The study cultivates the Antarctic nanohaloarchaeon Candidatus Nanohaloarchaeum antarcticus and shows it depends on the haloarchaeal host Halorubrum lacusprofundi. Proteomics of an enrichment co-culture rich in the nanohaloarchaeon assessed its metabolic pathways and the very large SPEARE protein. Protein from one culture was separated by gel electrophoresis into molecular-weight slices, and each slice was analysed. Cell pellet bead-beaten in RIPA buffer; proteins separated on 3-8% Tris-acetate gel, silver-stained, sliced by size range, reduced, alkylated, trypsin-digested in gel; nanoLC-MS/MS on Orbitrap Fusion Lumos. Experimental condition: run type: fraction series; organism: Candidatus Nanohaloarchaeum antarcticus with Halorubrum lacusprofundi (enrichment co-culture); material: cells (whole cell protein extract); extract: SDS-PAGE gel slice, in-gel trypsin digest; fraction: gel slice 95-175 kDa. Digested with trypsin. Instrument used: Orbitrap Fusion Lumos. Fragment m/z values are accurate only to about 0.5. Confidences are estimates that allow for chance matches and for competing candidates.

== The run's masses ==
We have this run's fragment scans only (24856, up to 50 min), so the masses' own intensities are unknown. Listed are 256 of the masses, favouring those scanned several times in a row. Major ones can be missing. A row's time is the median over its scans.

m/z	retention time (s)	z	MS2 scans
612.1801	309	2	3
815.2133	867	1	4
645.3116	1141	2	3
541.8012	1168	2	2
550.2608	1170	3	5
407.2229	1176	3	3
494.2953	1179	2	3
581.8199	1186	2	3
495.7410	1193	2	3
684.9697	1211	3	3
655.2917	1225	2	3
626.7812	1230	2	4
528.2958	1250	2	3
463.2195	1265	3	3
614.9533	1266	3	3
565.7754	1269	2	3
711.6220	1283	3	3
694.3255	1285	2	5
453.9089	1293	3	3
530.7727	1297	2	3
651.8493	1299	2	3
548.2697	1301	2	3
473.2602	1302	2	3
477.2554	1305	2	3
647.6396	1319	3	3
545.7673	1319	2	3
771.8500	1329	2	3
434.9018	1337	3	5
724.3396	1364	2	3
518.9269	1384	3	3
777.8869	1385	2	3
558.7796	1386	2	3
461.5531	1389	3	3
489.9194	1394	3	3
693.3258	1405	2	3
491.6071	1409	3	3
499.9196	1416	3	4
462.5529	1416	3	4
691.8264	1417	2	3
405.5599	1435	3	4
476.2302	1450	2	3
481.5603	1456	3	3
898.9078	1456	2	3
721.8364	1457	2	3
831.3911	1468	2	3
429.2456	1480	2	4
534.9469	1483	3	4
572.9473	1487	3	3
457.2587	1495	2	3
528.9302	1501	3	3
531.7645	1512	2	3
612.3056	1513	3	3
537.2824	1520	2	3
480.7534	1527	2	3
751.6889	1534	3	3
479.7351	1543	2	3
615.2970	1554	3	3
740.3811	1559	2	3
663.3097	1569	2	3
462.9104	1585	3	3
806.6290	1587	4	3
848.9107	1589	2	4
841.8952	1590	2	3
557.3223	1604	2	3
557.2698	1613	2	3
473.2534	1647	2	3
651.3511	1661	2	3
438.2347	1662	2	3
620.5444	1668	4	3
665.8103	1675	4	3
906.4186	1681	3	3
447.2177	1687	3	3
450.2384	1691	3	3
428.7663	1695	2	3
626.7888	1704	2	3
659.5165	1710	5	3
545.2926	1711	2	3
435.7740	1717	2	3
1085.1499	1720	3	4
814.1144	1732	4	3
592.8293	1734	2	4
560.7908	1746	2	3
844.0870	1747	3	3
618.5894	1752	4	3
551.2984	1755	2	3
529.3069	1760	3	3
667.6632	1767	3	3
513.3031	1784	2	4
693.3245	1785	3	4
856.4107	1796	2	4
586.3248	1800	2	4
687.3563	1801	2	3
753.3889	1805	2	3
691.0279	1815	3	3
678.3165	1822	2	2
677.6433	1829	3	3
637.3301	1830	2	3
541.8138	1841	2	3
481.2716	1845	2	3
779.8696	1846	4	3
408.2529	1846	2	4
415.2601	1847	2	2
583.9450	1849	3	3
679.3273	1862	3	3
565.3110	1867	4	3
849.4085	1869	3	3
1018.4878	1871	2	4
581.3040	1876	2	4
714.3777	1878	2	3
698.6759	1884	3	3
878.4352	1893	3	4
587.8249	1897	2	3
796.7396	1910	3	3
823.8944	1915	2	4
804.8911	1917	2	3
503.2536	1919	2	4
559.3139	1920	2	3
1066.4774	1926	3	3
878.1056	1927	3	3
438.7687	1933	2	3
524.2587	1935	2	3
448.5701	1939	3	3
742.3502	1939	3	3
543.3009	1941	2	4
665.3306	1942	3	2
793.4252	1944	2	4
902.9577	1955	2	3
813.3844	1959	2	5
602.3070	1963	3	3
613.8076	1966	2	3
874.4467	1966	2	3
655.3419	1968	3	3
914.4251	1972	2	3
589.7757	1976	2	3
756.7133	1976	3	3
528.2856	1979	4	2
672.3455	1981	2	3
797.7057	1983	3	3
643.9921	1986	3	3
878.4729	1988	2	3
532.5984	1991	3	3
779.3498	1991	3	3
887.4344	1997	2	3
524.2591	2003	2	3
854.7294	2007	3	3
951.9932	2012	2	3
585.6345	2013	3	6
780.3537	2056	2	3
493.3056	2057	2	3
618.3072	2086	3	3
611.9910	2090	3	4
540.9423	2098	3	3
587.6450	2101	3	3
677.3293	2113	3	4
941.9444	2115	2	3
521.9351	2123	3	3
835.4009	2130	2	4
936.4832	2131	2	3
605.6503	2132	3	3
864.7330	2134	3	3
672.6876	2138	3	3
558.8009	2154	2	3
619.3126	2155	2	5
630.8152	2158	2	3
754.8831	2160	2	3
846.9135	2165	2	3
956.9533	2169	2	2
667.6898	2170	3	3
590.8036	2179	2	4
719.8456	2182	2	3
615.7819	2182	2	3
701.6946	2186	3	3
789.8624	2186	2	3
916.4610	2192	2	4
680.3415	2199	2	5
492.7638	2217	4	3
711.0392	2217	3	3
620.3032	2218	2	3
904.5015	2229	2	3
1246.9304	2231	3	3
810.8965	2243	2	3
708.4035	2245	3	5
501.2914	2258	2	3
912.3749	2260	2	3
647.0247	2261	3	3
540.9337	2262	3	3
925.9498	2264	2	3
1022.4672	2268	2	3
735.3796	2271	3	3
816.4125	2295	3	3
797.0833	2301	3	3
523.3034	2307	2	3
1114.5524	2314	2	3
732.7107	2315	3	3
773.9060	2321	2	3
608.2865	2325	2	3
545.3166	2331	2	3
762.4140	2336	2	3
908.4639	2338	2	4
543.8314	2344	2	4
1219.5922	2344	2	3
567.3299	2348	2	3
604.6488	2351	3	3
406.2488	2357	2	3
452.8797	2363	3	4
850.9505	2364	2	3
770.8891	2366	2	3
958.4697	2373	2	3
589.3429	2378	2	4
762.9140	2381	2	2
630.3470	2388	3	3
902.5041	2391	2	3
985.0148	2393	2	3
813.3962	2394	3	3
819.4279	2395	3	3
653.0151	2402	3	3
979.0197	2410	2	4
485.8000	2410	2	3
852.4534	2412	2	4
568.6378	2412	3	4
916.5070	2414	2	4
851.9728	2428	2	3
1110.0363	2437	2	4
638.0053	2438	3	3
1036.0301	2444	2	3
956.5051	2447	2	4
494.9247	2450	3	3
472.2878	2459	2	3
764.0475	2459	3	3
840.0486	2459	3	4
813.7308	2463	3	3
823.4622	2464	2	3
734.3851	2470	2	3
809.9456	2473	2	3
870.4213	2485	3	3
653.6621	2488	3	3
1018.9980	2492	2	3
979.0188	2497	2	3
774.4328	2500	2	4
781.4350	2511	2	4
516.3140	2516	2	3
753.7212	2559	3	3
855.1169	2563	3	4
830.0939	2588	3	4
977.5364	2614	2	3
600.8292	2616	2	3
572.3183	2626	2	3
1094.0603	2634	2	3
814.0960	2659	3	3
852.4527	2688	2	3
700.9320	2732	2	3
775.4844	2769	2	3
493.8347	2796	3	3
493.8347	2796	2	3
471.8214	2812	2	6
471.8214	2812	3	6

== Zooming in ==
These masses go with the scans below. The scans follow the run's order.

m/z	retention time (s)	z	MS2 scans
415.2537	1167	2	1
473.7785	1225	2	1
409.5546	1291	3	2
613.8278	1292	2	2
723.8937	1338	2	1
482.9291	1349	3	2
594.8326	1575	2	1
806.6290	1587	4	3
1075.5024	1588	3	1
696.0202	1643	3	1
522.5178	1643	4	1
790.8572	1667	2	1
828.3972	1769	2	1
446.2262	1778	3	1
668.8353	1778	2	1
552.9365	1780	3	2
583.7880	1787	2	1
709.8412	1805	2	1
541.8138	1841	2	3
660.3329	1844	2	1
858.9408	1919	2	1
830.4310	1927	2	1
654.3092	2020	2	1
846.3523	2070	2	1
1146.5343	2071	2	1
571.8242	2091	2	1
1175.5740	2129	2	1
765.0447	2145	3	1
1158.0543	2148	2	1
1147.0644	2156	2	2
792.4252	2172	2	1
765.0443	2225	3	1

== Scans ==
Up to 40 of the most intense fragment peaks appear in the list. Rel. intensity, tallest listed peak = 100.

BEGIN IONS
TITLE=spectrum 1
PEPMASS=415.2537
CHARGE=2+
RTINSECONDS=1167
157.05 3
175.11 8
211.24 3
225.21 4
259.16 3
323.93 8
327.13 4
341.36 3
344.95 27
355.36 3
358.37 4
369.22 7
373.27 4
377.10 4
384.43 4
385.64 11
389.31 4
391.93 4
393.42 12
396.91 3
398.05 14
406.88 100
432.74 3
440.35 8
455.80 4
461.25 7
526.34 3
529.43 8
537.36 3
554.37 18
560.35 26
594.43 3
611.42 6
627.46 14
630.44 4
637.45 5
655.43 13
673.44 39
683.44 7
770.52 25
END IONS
Peak labels: 157.05 = y(1)-H2O, 175.11 = y(1), 259.16 = y(2)-NH3, 341.36 = a(3), 369.22 = b(3), 373.27 = y(3)-NH3, 440.35 = b(4), 461.25 = y(4), 526.34 = a(5), 537.36 = b(5)-NH3, 554.37 = b(5), 560.35 = y(5), 627.46 = a(6), 637.45 = b(6)-H2O, 655.43 = b(6), 673.44 = y(6)
Assignment: RLVANTR
Conf.: secure

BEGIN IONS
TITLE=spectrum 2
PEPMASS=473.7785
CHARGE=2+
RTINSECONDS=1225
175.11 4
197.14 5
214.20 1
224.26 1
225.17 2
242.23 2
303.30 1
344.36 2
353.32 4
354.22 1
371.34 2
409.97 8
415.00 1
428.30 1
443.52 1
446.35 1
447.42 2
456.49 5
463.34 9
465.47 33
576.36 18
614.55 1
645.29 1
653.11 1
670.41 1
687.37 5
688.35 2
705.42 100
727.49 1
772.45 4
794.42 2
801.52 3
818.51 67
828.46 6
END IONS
Peak labels: 175.11 = y(1), 225.17 = b(2)-NH3, 242.23 = b(2), 303.30 = y(2), 344.36 = y(5)-H2O++, 409.97 = y(6)++, 463.34 = y(3), 576.36 = y(4), 687.37 = y(5)-H2O, 705.42 = y(5), 772.45 = b(6), 801.52 = y(6)-NH3, 818.51 = y(6)
Assignment: KIEIC[+57.0215]KR
Conf.: secure

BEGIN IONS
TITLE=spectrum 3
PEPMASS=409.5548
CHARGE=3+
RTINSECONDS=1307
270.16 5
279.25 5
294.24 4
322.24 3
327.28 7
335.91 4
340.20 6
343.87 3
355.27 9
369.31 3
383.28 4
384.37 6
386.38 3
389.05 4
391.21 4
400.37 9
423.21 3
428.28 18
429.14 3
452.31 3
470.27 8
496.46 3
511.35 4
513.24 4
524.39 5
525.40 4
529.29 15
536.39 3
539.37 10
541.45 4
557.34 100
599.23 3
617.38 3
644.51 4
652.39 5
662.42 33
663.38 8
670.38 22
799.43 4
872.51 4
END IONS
Peak labels: 327.28 = b(3), 355.27 = y(3), 400.37 = y(7)++, 428.28 = b(4), 429.14 = b(4) iso1, 452.31 = y(4)-H2O, 470.27 = y(4), 539.37 = b(5)-H2O, 557.34 = y(5) or b(5), 670.38 = y(6) or b(6), 799.43 = y(7), 872.51 = b(8)
Assignment: RLGTELSDHAK
Conf.: secure

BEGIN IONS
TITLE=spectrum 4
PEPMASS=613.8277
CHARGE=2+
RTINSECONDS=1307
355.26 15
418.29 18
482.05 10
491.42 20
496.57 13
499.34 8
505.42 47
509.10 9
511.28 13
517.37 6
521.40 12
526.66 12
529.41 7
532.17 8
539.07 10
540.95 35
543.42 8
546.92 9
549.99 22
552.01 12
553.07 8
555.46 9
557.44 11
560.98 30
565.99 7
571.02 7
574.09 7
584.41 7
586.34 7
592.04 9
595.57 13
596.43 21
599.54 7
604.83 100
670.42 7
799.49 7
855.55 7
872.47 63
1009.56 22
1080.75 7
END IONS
Same neutral mass as scan 3, at another charge and at about the same time. Recurring here: that scan's b(8), y(3) and y(7).
Peak labels: 355.26 = y(3), 505.42 = b(9)++, 529.41 = a(5), 540.95 = b(10)++, 557.44 = b(5) or y(5), 604.83 = precursor-H2O++, 799.49 = y(7), 855.55 = b(8)-NH3, 872.47 = b(8), 1009.56 = b(9), 1080.75 = b(10)
Assignment: RLGTELSDHAK
Conf.: secure

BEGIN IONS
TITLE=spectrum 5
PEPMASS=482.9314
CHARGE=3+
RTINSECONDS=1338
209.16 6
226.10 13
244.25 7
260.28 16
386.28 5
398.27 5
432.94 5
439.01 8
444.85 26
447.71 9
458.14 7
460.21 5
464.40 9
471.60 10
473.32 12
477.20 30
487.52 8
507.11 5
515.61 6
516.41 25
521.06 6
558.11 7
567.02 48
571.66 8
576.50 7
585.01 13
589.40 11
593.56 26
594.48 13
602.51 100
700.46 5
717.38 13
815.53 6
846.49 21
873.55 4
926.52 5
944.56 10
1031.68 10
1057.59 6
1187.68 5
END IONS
Peak labels: 226.10 = b(2)-H2O, 244.25 = b(2), 260.28 = y(2), 398.27 = b(4)-H2O, 444.85 = y(12)+++, 464.40 = b(9)-H2O++, 473.32 = b(5) or b(9)++, 477.20 = precursor-H2O+++, 516.41 = y(9)++, 521.06 = b(10)-H2O++, 567.02 = y(10)++, 589.40 = y(5), 593.56 = y(11)-H2O++, 602.51 = y(11)++, 700.46 = y(6)-NH3, 717.38 = y(6), 846.49 = y(7), 1031.68 = y(9), 1187.68 = b(11)
Assignment: DKATGKEQSIEIK
Conf.: secure

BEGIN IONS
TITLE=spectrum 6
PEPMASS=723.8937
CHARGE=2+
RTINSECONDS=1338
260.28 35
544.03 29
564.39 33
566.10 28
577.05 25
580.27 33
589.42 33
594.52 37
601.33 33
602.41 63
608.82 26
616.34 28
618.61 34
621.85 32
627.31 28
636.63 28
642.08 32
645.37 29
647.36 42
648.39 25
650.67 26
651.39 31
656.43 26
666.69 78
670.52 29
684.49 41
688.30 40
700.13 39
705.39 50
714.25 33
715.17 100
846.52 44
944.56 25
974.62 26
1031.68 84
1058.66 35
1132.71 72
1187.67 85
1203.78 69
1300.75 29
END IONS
Same neutral mass as scan 5, in a different charge state and at about the same time. Recurring here: that scan's b(11), y(2), y(5), y(7), y(9) and y(11)++.
Peak labels: 260.28 = y(2), 589.42 = y(5), 594.52 = b(11)++, 601.33 = b(6), 602.41 = y(11)++, 666.69 = y(12)++, 715.17 = precursor-H2O++, 846.52 = y(7), 974.62 = y(8), 1031.68 = y(9), 1058.66 = b(10), 1132.71 = y(10), 1187.67 = b(11), 1203.78 = y(11), 1300.75 = b(12)
Assignment: DKATGKEQSIEIK
Conf.: secure

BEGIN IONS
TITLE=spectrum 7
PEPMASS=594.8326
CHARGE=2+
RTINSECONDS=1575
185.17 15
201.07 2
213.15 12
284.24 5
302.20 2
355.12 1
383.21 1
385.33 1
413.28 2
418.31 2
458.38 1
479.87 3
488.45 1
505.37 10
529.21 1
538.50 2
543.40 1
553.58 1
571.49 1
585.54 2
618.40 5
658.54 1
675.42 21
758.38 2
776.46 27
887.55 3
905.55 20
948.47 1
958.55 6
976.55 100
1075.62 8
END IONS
Peak labels: 185.17 = a(2), 213.15 = b(2), 284.24 = b(3), 413.28 = b(4), 418.31 = y(4), 479.87 = y(10)-H2O++, 505.37 = y(5), 618.40 = y(6), 675.42 = y(7), 776.46 = y(8), 905.55 = y(9), 958.55 = y(10)-H2O, 976.55 = y(10), 1075.62 = y(11)
Assignment: IVAETGISSGVR
Conf.: secure

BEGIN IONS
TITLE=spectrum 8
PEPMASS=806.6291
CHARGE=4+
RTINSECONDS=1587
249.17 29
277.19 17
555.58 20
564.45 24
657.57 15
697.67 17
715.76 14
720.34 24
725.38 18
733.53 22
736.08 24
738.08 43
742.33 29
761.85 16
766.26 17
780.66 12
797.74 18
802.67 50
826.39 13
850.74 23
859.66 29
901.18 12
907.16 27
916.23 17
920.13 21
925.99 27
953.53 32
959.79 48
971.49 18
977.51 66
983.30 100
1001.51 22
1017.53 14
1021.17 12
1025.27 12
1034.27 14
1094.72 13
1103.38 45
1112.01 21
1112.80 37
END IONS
Peak labels: 249.17 = a(2), 277.19 = b(2), 564.45 = y(9)++, 657.57 = y(11)++, 697.67 = b(13)++, 738.08 = b(20)+++, 859.66 = y(14)++, 907.16 = y(15)-H2O++ or y(23)+++, 916.23 = y(15)++, 925.99 = y(24)+++, 959.79 = y(25)+++, 1001.51 = b(9), 1021.17 = y(27)+++, 1112.01 = y(19)++
Assignment: YLATGNEHDPTGHIC[+57.0215]EDADNRVAQIDRR
Conf.: probable

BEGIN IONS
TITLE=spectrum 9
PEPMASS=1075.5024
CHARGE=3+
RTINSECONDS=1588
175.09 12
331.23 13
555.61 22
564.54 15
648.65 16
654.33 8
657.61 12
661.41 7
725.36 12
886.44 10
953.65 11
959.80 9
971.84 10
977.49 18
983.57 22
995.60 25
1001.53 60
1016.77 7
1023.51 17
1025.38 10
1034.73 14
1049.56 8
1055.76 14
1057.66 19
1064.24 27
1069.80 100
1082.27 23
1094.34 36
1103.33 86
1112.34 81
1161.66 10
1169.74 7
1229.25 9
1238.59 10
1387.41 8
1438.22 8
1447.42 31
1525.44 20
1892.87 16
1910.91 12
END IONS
Peak labels: 175.09 = y(1), 331.23 = y(2), 564.54 = y(9)++, 657.61 = y(11)++, 661.41 = b(18)+++, 886.44 = b(8), 953.65 = y(25)-H2O+++, 977.49 = y(26)-H2O+++ or y(26)-NH3+++, 983.57 = b(9)-H2O or y(26)+++, 995.60 = y(8)-H2O, 1001.53 = b(9), 1103.33 = y(19)-H2O++, 1112.34 = y(19)++, 1169.74 = y(20)++, 1229.25 = y(21)-H2O++, 1438.22 = b(26)-H2O++, 1447.42 = b(26)++, 1525.44 = b(27)++, 1892.87 = b(17)-H2O, 1910.91 = b(17)
Assignment: YLATGNEHDPTGHIC[+57.0215]EDADNRVAQIDRR with an M+1 precursor
Conf.: probable

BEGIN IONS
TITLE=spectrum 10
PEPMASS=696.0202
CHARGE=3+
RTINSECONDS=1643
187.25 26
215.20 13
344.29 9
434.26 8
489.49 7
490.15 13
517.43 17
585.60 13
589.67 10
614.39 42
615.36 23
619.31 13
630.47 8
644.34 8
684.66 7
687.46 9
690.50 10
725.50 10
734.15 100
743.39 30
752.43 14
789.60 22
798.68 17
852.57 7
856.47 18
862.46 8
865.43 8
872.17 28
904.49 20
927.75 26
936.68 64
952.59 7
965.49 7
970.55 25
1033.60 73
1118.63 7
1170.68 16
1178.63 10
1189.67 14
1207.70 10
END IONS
Peak labels: 187.25 = a(2), 215.20 = b(2), 344.29 = b(3), 517.43 = y(10)++, 585.60 = b(16)+++ or y(11)++, 614.39 = b(17)+++, 615.36 = y(6), 734.15 = y(14)++, 752.43 = y(7), 789.60 = y(15)-H2O++, 798.68 = y(15)++, 865.43 = y(8), 872.17 = y(16)++, 927.75 = y(17)-H2O++, 936.68 = y(17)++, 1033.60 = y(10), 1170.68 = y(11)
Assignment: TLEFEPAQHPALHPGQSAR
Conf.: secure

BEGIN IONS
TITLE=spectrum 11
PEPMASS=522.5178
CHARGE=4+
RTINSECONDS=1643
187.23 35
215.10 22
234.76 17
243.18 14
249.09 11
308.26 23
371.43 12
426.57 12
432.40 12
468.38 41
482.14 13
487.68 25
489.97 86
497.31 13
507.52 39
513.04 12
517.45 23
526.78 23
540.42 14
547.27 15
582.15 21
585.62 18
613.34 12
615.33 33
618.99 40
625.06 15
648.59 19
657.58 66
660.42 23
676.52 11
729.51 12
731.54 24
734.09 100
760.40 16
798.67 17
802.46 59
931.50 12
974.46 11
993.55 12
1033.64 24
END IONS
Peak labels: 187.23 = a(2), 215.10 = b(2), 308.26 = y(6)++, 489.97 = y(14)+++, 517.45 = y(10)++, 585.62 = b(16)+++ or y(11)++, 615.33 = y(6), 676.52 = y(13)-H2O++, 734.09 = y(14)++, 760.40 = a(7), 798.67 = y(15)++, 1033.64 = y(10)
Assignment: TLEFEPAQHPALHPGQSAR with an M+1 precursor
Conf.: probable

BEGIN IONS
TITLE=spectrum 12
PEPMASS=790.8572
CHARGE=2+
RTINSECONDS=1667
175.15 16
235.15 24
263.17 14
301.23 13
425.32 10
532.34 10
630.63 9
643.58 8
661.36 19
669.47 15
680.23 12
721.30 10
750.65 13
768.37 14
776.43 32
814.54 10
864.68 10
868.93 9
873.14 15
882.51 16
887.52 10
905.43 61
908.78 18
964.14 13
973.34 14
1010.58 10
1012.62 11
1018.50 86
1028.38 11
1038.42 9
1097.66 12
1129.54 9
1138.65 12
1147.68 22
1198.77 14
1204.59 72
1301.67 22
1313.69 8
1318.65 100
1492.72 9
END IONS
Peak labels: 175.15 = y(1), 235.15 = a(2), 263.17 = b(2), 532.34 = y(4), 661.36 = y(5), 776.43 = y(6), 905.43 = y(7), 1018.50 = y(8), 1129.54 = y(9)-H2O, 1147.68 = y(9), 1204.59 = y(10), 1301.67 = y(11)-NH3, 1318.65 = y(11)
Assignment: VYNGELEDEEIDR
Conf.: secure

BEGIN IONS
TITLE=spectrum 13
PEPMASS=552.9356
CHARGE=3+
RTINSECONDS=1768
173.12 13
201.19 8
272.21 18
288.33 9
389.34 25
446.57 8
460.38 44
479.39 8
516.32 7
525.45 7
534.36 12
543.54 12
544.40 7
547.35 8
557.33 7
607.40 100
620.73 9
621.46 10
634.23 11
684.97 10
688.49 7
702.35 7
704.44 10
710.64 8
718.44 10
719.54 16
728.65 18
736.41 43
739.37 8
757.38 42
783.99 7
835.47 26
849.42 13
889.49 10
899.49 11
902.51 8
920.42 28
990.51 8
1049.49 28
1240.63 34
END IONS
Peak labels: 173.12 = a(2), 201.19 = b(2), 288.33 = y(2), 389.34 = y(3), 460.38 = y(4), 516.32 = b(9)-H2O++, 525.45 = b(9)++, 607.40 = y(5), 620.73 = y(10)++, 634.23 = b(11)++, 684.97 = b(12)++ or y(11)++, 718.44 = y(6)-H2O, 719.54 = y(12)-H2O++ or y(6)-NH3, 728.65 = y(12)++, 736.41 = y(6), 739.37 = b(7)-H2O, 757.38 = b(7), 783.99 = y(13)-H2O++, 899.49 = y(7), 902.51 = b(8)-H2O, 920.42 = b(8), 1049.49 = b(9), 1240.63 = y(10)
Assignment: AESKPDEYEFATLR with an M+1 precursor
Conf.: secure

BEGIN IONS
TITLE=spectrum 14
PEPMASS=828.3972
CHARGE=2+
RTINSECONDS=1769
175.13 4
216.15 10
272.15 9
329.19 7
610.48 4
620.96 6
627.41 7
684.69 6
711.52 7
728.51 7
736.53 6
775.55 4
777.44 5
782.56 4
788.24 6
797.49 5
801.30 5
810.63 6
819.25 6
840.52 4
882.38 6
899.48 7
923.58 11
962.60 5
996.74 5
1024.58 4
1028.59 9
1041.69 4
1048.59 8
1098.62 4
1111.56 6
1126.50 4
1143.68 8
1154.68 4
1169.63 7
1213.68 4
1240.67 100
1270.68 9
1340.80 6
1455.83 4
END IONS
Peak labels: 175.13 = y(1), 610.48 = b(6)-H2O, 620.96 = y(10)++, 728.51 = y(12)++, 736.53 = y(6), 882.38 = y(7)-NH3, 899.48 = y(7), 1028.59 = y(8), 1126.50 = y(9)-NH3, 1143.68 = y(9), 1240.67 = y(10), 1455.83 = y(12)
Assignment: AESKPDEYEFATLR
Conf.: secure

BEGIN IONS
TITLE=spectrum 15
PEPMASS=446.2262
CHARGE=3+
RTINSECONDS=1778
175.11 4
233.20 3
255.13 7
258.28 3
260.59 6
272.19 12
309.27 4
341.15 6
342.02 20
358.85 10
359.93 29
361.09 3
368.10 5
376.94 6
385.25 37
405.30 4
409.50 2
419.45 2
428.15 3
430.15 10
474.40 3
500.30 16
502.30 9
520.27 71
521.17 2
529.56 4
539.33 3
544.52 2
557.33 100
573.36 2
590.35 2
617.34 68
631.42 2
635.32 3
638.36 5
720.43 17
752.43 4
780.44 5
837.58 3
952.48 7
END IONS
Peak labels: 175.11 = y(1), 255.13 = y(2)-NH3, 258.28 = b(2), 272.19 = y(2), 309.27 = b(5)++, 385.25 = y(3), 405.30 = b(3), 419.45 = b(7)++, 500.30 = y(4), 502.30 = b(4)-H2O, 520.27 = b(4), 521.17 = b(4) iso1, 539.33 = y(5)-H2O, 557.33 = y(5), 617.34 = b(5), 720.43 = y(6), 780.44 = b(6), 952.48 = b(8)
Assignment: TRFDPYGDLPR
Conf.: secure

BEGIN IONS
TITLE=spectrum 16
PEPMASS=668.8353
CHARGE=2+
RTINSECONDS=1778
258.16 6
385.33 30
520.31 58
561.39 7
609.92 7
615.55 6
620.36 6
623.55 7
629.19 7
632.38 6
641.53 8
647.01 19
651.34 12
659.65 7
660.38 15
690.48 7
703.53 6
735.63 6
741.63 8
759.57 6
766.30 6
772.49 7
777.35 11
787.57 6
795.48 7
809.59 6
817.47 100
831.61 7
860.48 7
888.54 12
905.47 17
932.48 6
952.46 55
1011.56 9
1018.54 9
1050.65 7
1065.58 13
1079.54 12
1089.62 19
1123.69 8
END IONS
The same neutral mass as scan 15, at another charge and at about the same time. The peaks in common include that scan's b(2), b(4), b(8) and y(3).
Peak labels: 258.16 = b(2), 385.33 = y(3), 520.31 = b(4), 817.47 = y(7), 932.48 = y(8), 952.46 = b(8), 1065.58 = b(9), 1079.54 = y(9)
Assignment: TRFDPYGDLPR
Conf.: secure

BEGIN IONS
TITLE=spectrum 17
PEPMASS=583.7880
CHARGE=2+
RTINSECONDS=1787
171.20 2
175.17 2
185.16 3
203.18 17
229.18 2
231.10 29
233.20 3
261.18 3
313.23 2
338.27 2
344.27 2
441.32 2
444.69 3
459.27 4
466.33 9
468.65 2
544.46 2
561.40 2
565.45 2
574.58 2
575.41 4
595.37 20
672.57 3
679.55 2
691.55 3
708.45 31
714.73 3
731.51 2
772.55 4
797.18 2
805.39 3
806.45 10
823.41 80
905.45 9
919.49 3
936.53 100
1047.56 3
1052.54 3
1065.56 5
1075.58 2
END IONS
Peak labels: 175.17 = y(1), 203.18 = a(2), 231.10 = b(2), 338.27 = y(2), 344.27 = b(3), 441.32 = b(4)-H2O, 459.27 = b(4), 466.33 = y(3), 595.37 = y(4), 708.45 = y(5), 805.39 = y(6)-H2O, 806.45 = y(6)-NH3, 823.41 = y(6), 919.49 = y(7)-NH3, 936.53 = y(7), 1047.56 = y(8)-H2O, 1065.56 = y(8)
Assignment: TEIDLEQYR
Conf.: secure

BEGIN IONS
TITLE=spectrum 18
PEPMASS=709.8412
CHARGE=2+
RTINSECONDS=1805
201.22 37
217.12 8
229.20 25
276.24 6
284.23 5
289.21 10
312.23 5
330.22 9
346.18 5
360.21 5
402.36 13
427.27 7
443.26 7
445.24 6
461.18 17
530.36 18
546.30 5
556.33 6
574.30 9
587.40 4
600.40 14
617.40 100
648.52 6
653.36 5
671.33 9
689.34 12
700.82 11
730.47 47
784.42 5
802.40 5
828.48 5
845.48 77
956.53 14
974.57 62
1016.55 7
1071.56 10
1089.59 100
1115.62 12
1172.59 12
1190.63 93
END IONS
Peak labels: 201.22 = a(2), 229.20 = b(2), 289.21 = y(2), 312.23 = b(3)-H2O, 330.22 = b(3), 402.36 = y(3), 427.27 = b(4)-H2O, 445.24 = b(4), 530.36 = y(4), 546.30 = a(5), 556.33 = b(5)-H2O, 574.30 = b(5), 600.40 = y(5)-NH3, 617.40 = y(5), 671.33 = b(6)-H2O, 689.34 = b(6), 700.82 = precursor-H2O++, 730.47 = y(6), 784.42 = b(7)-H2O, 802.40 = b(7), 828.48 = y(7)-NH3, 845.48 = y(7), 956.53 = y(8)-H2O, 974.57 = y(8), 1071.56 = y(9)-H2O, 1089.59 = y(9), 1172.59 = y(10)-H2O, 1190.63 = y(10)
Assignment: DLTDEDISQLNR
Conf.: secure

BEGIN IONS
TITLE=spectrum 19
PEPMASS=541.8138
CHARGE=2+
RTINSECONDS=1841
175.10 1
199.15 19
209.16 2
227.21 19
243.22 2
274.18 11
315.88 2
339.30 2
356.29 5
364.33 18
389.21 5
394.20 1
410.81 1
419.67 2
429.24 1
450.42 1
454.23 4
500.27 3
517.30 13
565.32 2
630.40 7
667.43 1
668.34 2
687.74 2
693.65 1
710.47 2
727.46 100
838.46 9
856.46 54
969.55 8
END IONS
Peak labels: 175.10 = y(1), 199.15 = a(2), 209.16 = b(2)-H2O, 227.21 = b(2), 274.18 = y(2), 356.29 = b(3), 364.33 = y(6)++, 389.21 = y(3), 500.27 = y(4)-NH3, 517.30 = y(4), 630.40 = y(5), 710.47 = y(6)-NH3, 727.46 = y(6), 838.46 = y(7)-H2O, 856.46 = y(7), 969.55 = y(8)
Assignment: LLEPIQDVR
Conf.: secure

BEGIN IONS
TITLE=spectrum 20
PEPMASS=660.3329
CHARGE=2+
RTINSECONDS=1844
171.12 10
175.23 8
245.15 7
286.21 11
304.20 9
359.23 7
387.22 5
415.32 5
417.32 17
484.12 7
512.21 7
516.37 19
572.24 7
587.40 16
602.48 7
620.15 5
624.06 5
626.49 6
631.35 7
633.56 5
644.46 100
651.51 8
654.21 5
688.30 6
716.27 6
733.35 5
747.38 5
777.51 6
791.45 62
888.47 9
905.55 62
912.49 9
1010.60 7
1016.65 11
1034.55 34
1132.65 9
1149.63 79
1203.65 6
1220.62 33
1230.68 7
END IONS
Peak labels: 171.12 = b(2), 175.23 = y(1), 286.21 = b(3), 304.20 = y(2), 387.22 = a(4), 415.32 = b(4), 417.32 = y(3), 512.21 = b(5)-NH3, 516.37 = y(4), 587.40 = y(5), 626.49 = y(6)-H2O, 644.46 = y(6), 651.51 = precursor-H2O++, 716.27 = b(7)-NH3, 733.35 = b(7), 791.45 = y(7), 888.47 = y(8)-NH3, 905.55 = y(8), 1016.65 = b(10), 1034.55 = y(9), 1132.65 = y(10)-NH3, 1149.63 = y(10), 1203.65 = y(11)-NH3, 1220.62 = y(11)
Assignment: VADENFGAVIER
Conf.: secure

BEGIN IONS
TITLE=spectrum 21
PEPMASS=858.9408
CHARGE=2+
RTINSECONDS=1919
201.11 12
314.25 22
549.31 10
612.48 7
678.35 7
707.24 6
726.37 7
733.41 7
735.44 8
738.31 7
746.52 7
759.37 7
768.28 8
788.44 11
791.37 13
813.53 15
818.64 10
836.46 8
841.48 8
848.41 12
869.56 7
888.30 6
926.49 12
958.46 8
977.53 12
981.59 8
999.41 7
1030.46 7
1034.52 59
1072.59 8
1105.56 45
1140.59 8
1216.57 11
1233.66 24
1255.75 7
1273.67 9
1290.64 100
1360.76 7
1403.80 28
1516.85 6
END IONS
Peak labels: 201.11 = b(2), 314.25 = b(3), 549.31 = y(5), 612.48 = b(6), 678.35 = y(6), 791.37 = y(7), 926.49 = b(9), 977.53 = y(8), 1034.52 = y(9), 1105.56 = y(10), 1140.59 = a(11), 1216.57 = y(11)-NH3, 1233.66 = y(11), 1273.67 = y(12)-NH3, 1290.64 = y(12), 1403.80 = y(13), 1516.85 = y(14)
Assignment: SILLGQAGE[+57.0215]IETSEGR
Conf.: uncertain
Runners-up: SILLGQAGEIE[+57.0215]TSEGR - outside chance
The doubt is over which residue is modified.

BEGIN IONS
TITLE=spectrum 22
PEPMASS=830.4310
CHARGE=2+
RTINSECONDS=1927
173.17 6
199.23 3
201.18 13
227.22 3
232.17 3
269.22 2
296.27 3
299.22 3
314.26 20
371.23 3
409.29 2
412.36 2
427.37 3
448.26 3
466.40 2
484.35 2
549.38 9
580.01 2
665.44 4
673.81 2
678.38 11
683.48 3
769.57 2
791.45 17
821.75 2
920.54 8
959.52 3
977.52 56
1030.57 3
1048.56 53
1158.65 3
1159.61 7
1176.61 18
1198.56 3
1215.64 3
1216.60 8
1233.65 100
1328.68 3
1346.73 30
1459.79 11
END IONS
Peak labels: 173.17 = a(2), 201.18 = b(2), 232.17 = y(2), 296.27 = b(3)-H2O, 314.26 = b(3), 409.29 = b(4)-H2O, 427.37 = b(4), 448.26 = y(4), 466.40 = b(5)-H2O, 484.35 = b(5), 549.38 = y(5), 580.01 = y(11)-H2O++, 665.44 = b(7)-H2O, 673.81 = y(13)++, 678.38 = y(6), 683.48 = b(7), 791.45 = y(7), 920.54 = y(8), 959.52 = y(9)-H2O, 977.52 = y(9), 1030.57 = y(10)-H2O, 1048.56 = y(10), 1158.65 = y(11)-H2O, 1159.61 = y(11)-NH3, 1176.61 = y(11), 1215.64 = y(12)-H2O, 1216.60 = y(12)-NH3, 1233.65 = y(12), 1328.68 = y(13)-H2O, 1346.73 = y(13), 1459.79 = y(14)
Assignment: SILLGQAGEIETSEGR
Conf.: secure

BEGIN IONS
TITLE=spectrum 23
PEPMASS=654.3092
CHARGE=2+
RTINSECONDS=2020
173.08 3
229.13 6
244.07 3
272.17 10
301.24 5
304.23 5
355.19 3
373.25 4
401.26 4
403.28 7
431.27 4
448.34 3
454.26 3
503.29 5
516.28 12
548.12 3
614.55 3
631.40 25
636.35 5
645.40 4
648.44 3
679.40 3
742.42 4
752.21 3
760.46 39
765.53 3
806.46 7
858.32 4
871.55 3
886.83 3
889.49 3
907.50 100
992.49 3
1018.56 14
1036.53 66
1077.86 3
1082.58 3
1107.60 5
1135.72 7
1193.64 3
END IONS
Peak labels: 173.08 = b(2), 272.17 = b(3), 304.23 = y(2), 373.25 = a(4), 401.26 = b(4), 403.28 = y(3), 454.26 = y(7)++, 516.28 = y(4), 631.40 = y(5), 645.40 = precursor-H2O++, 742.42 = y(6)-H2O, 760.46 = y(6), 889.49 = y(7)-H2O, 907.50 = y(7), 1018.56 = y(8)-H2O, 1036.53 = y(8), 1135.72 = y(9)
Assignment: GDVEFEDLVER
Conf.: secure

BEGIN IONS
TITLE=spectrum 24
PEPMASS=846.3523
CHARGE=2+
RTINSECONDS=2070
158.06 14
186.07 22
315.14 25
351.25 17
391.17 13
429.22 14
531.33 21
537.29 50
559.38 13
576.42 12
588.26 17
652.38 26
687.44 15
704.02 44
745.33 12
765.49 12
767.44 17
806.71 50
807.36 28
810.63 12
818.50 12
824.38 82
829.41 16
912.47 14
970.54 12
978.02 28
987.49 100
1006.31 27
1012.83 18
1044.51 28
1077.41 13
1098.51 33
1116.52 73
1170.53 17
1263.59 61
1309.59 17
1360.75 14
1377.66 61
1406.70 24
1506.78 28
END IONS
Peak labels: 158.06 = a(2), 186.07 = b(2), 315.14 = b(3), 351.25 = y(3), 429.22 = b(4), 537.29 = y(4), 576.42 = b(5), 652.38 = y(5), 687.44 = b(6)-H2O, 767.44 = y(6), 807.36 = y(7)-NH3, 824.38 = y(7), 970.54 = y(8)-NH3, 987.49 = y(8), 1098.51 = y(9)-H2O, 1116.52 = y(9), 1263.59 = y(10), 1377.66 = y(11), 1506.78 = y(12)
Assignment: NAENFEYGDDWGFK
Conf.: secure

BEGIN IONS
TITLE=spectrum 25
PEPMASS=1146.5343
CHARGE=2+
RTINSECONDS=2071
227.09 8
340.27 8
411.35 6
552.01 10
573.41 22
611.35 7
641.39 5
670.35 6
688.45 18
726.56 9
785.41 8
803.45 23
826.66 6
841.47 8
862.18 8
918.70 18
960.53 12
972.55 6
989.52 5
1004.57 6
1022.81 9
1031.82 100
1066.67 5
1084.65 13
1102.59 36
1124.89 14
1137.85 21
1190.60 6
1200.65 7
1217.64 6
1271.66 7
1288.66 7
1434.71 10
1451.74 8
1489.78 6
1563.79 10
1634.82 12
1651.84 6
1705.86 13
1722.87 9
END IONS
Peak labels: 573.41 = y(4), 641.39 = b(6), 670.35 = y(5)-H2O, 688.45 = y(5), 726.56 = y(12)++, 785.41 = y(6)-H2O, 803.45 = y(6), 826.66 = y(14)++, 841.47 = b(8), 862.18 = y(15)++, 918.70 = y(16)++, 972.55 = y(8)-NH3, 989.52 = y(8), 1004.57 = b(9), 1022.81 = y(18)-H2O++, 1031.82 = y(18)++, 1084.65 = y(9)-H2O, 1102.59 = y(9), 1137.85 = precursor-H2O++, 1190.60 = b(11), 1200.65 = y(10)-NH3, 1217.64 = y(10), 1271.66 = y(11)-NH3, 1288.66 = y(11), 1434.71 = y(12)-NH3, 1451.74 = y(12), 1489.78 = b(14), 1563.79 = y(13)-NH3, 1634.82 = y(14)-NH3, 1651.84 = y(14), 1705.86 = y(15)-NH3, 1722.87 = y(15)
Assignment: TEPEIAAEYADLADDDLRER
Conf.: secure

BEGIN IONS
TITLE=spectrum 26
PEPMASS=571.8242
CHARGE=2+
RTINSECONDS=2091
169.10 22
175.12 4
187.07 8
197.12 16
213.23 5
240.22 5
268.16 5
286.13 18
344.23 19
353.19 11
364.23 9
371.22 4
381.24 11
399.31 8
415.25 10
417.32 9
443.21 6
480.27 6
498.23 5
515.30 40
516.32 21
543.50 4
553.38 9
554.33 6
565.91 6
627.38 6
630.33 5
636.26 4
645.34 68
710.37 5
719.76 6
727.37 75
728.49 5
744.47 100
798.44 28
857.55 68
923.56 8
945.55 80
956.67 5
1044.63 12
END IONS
Peak labels: 169.10 = b(2)-H2O, 175.12 = y(1), 187.07 = b(2), 268.16 = b(3)-H2O, 286.13 = b(3), 371.22 = a(4), 381.24 = b(4)-H2O, 399.31 = b(4), 417.32 = y(3), 480.27 = b(5)-H2O, 516.32 = y(4), 645.34 = y(5), 744.47 = y(6), 857.55 = y(7), 956.67 = y(8)
Assignment: EGVIVEVLER
Conf.: secure

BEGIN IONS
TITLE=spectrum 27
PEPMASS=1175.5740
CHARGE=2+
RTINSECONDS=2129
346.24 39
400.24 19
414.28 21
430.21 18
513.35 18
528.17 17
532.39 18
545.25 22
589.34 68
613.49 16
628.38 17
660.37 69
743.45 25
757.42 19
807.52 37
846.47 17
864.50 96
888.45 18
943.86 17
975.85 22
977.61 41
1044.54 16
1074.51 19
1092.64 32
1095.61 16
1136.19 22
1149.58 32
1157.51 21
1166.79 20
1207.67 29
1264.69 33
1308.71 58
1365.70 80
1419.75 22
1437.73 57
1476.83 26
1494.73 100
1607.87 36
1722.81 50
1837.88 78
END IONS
Peak labels: 346.24 = y(3), 400.24 = b(4), 513.35 = b(5), 532.39 = y(5), 589.34 = y(6), 628.38 = b(6), 660.37 = y(7), 743.45 = b(7), 807.52 = y(8), 846.47 = y(9)-H2O, 864.50 = y(9), 975.85 = y(18)++, 977.61 = y(10), 1074.51 = y(11)-H2O, 1092.64 = y(11), 1166.79 = precursor-H2O++, 1264.69 = y(12), 1365.70 = y(13), 1476.83 = y(14)-H2O, 1494.73 = y(14), 1607.87 = y(15), 1722.81 = y(16), 1837.88 = y(17)
Assignment: VVSNLDDIETD[+57.0215]DLGFAGSVAQK
Conf.: outside chance
Runners-up: VVSNLDDIETDD[+57.0215]LGFAGSVAQK - outside chance; VVSNLDDIE[+57.0215]TDDLGFAGSVAQK - outside chance
The doubt is over which residue is modified.

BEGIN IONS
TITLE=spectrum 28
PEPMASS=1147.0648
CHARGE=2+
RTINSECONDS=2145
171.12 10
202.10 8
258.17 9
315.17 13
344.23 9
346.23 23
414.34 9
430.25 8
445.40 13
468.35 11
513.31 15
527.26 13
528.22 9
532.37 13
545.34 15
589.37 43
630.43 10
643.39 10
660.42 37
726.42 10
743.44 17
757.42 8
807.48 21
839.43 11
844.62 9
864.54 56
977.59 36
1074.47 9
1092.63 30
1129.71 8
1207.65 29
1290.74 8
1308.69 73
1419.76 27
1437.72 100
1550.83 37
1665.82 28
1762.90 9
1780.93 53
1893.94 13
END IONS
Peak labels: 171.12 = a(2), 258.17 = a(3) or y(2)-NH3, 346.23 = y(3), 445.40 = y(4), 513.31 = b(5), 532.37 = y(5), 589.37 = y(6), 643.39 = y(7)-NH3, 660.42 = y(7), 726.42 = b(7)-NH3, 743.44 = b(7), 807.48 = y(8), 839.43 = b(8)-NH3, 864.54 = y(9), 977.59 = y(10), 1092.63 = y(11), 1207.65 = y(12), 1290.74 = y(13)-H2O, 1308.69 = y(13), 1419.76 = y(14)-H2O, 1437.72 = y(14), 1550.83 = y(15), 1665.82 = y(16), 1762.90 = y(17)-H2O, 1780.93 = y(17), 1893.94 = y(18)
Assignment: VVSNLDDIETDDLGFAGSVAQK
Conf.: secure

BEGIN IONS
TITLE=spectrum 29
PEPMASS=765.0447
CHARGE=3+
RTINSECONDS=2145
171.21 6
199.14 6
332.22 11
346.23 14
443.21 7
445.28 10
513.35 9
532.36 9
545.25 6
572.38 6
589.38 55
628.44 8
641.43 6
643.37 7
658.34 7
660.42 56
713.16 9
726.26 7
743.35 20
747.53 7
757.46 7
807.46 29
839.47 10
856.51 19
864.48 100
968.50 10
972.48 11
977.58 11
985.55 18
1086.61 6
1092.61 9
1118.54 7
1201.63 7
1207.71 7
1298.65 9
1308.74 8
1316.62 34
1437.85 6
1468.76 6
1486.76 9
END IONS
Same neutral mass as scan 28, in a different charge state and at about the same time. The peaks in common include that scan's y(7), y(8), y(9), y(10), y(11), y(12), y(13) and y(14).
Peak labels: 171.21 = a(2), 199.14 = b(2), 346.23 = y(3), 445.28 = y(4), 513.35 = b(5), 532.36 = y(5), 572.38 = y(6)-NH3, 589.38 = y(6), 628.44 = b(6), 643.37 = y(7)-NH3, 660.42 = y(7), 743.35 = b(7), 807.46 = y(8), 839.47 = b(8)-NH3, 856.51 = b(8), 864.48 = y(9), 968.50 = b(9)-NH3, 977.58 = y(10), 985.55 = b(9), 1086.61 = b(10), 1092.61 = y(11), 1201.63 = b(11), 1207.71 = y(12), 1298.65 = b(12)-H2O, 1308.74 = y(13), 1316.62 = b(12), 1437.85 = y(14), 1468.76 = b(14)-H2O, 1486.76 = b(14)
Assignment: VVSNLDDIETDDLGFAGSVAQK
Conf.: secure

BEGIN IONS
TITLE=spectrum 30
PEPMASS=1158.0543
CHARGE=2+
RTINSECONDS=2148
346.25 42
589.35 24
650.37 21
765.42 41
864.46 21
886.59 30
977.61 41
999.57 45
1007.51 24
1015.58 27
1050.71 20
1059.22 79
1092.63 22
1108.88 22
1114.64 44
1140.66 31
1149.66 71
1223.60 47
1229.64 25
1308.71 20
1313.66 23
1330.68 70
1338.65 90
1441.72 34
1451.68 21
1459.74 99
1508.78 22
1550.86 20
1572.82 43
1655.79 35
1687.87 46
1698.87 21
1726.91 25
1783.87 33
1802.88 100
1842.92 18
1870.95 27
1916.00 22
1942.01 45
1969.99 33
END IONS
Relative to scan 28, the neutral mass is about 21.98 Da heavier. Recurring here: scan 28's y(3), y(6), y(9), y(10) and y(11). Shifted by that mass: that scan's y(12) to 1229.64, y(13) to 1330.68, y(14) to 1459.74, y(15) to 1572.82, y(16) to 1687.87.
Peak labels: 346.25 = y(3), 589.35 = y(6), 864.46 = y(9), 977.61 = y(10), 1015.58 = y(19)++, 1059.22 = y(20)++, 1092.63 = y(11), 1108.88 = y(21)++, 1223.60 = b(11), 1229.64 = y(12), 1313.66 = y(13)-NH3, 1330.68 = y(13), 1338.65 = b(12), 1451.68 = b(13), 1459.74 = y(14), 1508.78 = b(14), 1572.82 = y(15), 1655.79 = b(15), 1687.87 = y(16), 1698.87 = a(16), 1726.91 = b(16), 1783.87 = b(17), 1802.88 = y(17), 1842.92 = a(18), 1870.95 = b(18), 1916.00 = y(18), 1969.99 = b(19)
Assignment: VVSNLDDIETDDLGFAGSVAQK with a sodium ion in place of a proton (+21.982 Da) (unlocalised)
Conf.: probable

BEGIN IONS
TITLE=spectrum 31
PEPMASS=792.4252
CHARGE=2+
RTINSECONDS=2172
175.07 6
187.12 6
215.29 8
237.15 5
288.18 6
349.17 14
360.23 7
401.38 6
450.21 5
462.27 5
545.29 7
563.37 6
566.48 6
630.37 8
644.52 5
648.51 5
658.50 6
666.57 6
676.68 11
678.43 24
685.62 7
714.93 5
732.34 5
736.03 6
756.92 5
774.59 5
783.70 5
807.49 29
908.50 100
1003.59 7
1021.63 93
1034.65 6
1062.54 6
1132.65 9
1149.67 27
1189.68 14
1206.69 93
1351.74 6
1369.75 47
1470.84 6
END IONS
Peak labels: 175.07 = y(1), 187.12 = a(2), 215.29 = b(2), 288.18 = y(2), 360.23 = b(3)-H2O, 401.38 = y(3), 545.29 = b(5)-H2O, 563.37 = b(5), 566.48 = y(9)-H2O++, 648.51 = a(6), 658.50 = b(6)-H2O, 676.68 = y(11)-H2O++, 678.43 = y(5), 685.62 = y(11)++, 736.03 = y(12)++, 783.70 = precursor-H2O++, 807.49 = y(6), 908.50 = y(7), 1021.63 = y(8), 1132.65 = y(9)-NH3, 1149.67 = y(9), 1189.68 = y(10)-NH3, 1206.69 = y(10), 1351.74 = y(11)-H2O, 1369.75 = y(11), 1470.84 = y(12)
Assignment: LTYGQLTENYLLR
Conf.: secure

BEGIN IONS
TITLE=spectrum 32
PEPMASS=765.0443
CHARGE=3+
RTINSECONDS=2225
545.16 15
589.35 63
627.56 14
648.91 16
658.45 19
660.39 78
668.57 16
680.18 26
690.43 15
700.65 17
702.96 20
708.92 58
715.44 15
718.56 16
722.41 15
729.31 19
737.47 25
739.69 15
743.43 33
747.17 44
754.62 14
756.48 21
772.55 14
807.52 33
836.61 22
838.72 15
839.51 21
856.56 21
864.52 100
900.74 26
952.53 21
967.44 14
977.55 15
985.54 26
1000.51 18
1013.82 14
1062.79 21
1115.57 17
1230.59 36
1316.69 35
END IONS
Same precursor as scan 29. The peaks in common include scan 29's b(8), b(9), b(12), y(6), y(7), y(8), y(9) and y(10).
Peak labels: 589.35 = y(6), 660.39 = y(7), 715.44 = b(13)++ or a(7), 743.43 = b(7), 807.52 = y(8), 839.51 = b(8)-NH3, 856.56 = b(8), 864.52 = y(9), 967.44 = b(9)-H2O, 977.55 = y(10), 985.54 = b(9), 1316.69 = b(12)
Assignment: VVSNLDDIETDDLGFAGSVAQK
Conf.: probable

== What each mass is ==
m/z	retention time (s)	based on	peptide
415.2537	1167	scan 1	RLVANTR
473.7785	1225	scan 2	KIEIC[+57.0215]KR
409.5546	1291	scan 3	RLGTELSDHAK
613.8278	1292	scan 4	RLGTELSDHAK
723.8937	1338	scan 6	DKATGKEQSIEIK
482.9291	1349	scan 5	DKATGKEQSIEIK
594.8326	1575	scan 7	IVAETGISSGVR
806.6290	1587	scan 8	YLATGNEHDPTGHIC[+57.0215]EDADNRVAQIDRR
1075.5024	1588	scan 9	YLATGNEHDPTGHIC[+57.0215]EDADNRVAQIDRR with an M+1 precursor
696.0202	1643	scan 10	TLEFEPAQHPALHPGQSAR
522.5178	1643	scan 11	TLEFEPAQHPALHPGQSAR with an M+1 precursor
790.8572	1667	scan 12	VYNGELEDEEIDR
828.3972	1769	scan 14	AESKPDEYEFATLR
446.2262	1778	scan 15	TRFDPYGDLPR
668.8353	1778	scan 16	TRFDPYGDLPR
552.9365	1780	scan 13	AESKPDEYEFATLR with an M+1 precursor
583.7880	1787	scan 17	TEIDLEQYR
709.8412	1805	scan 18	DLTDEDISQLNR
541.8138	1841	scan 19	LLEPIQDVR
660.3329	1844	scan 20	VADENFGAVIER
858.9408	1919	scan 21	SILLGQAGE[+57.0215]IETSEGR (only a guess)
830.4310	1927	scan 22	SILLGQAGEIETSEGR
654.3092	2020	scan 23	GDVEFEDLVER
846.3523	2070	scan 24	NAENFEYGDDWGFK
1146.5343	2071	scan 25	TEPEIAAEYADLADDDLRER
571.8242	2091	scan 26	EGVIVEVLER
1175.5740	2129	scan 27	VVSNLDDIETD[+57.0215]DLGFAGSVAQK (only a guess)
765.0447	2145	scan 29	VVSNLDDIETDDLGFAGSVAQK
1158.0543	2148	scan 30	VVSNLDDIETDDLGFAGSVAQK and a sodium ion in place of a proton (+21.982 Da), position not fixed by the fragments
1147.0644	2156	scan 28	VVSNLDDIETDDLGFAGSVAQK
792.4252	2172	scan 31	LTYGQLTENYLLR
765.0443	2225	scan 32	VVSNLDDIETDDLGFAGSVAQK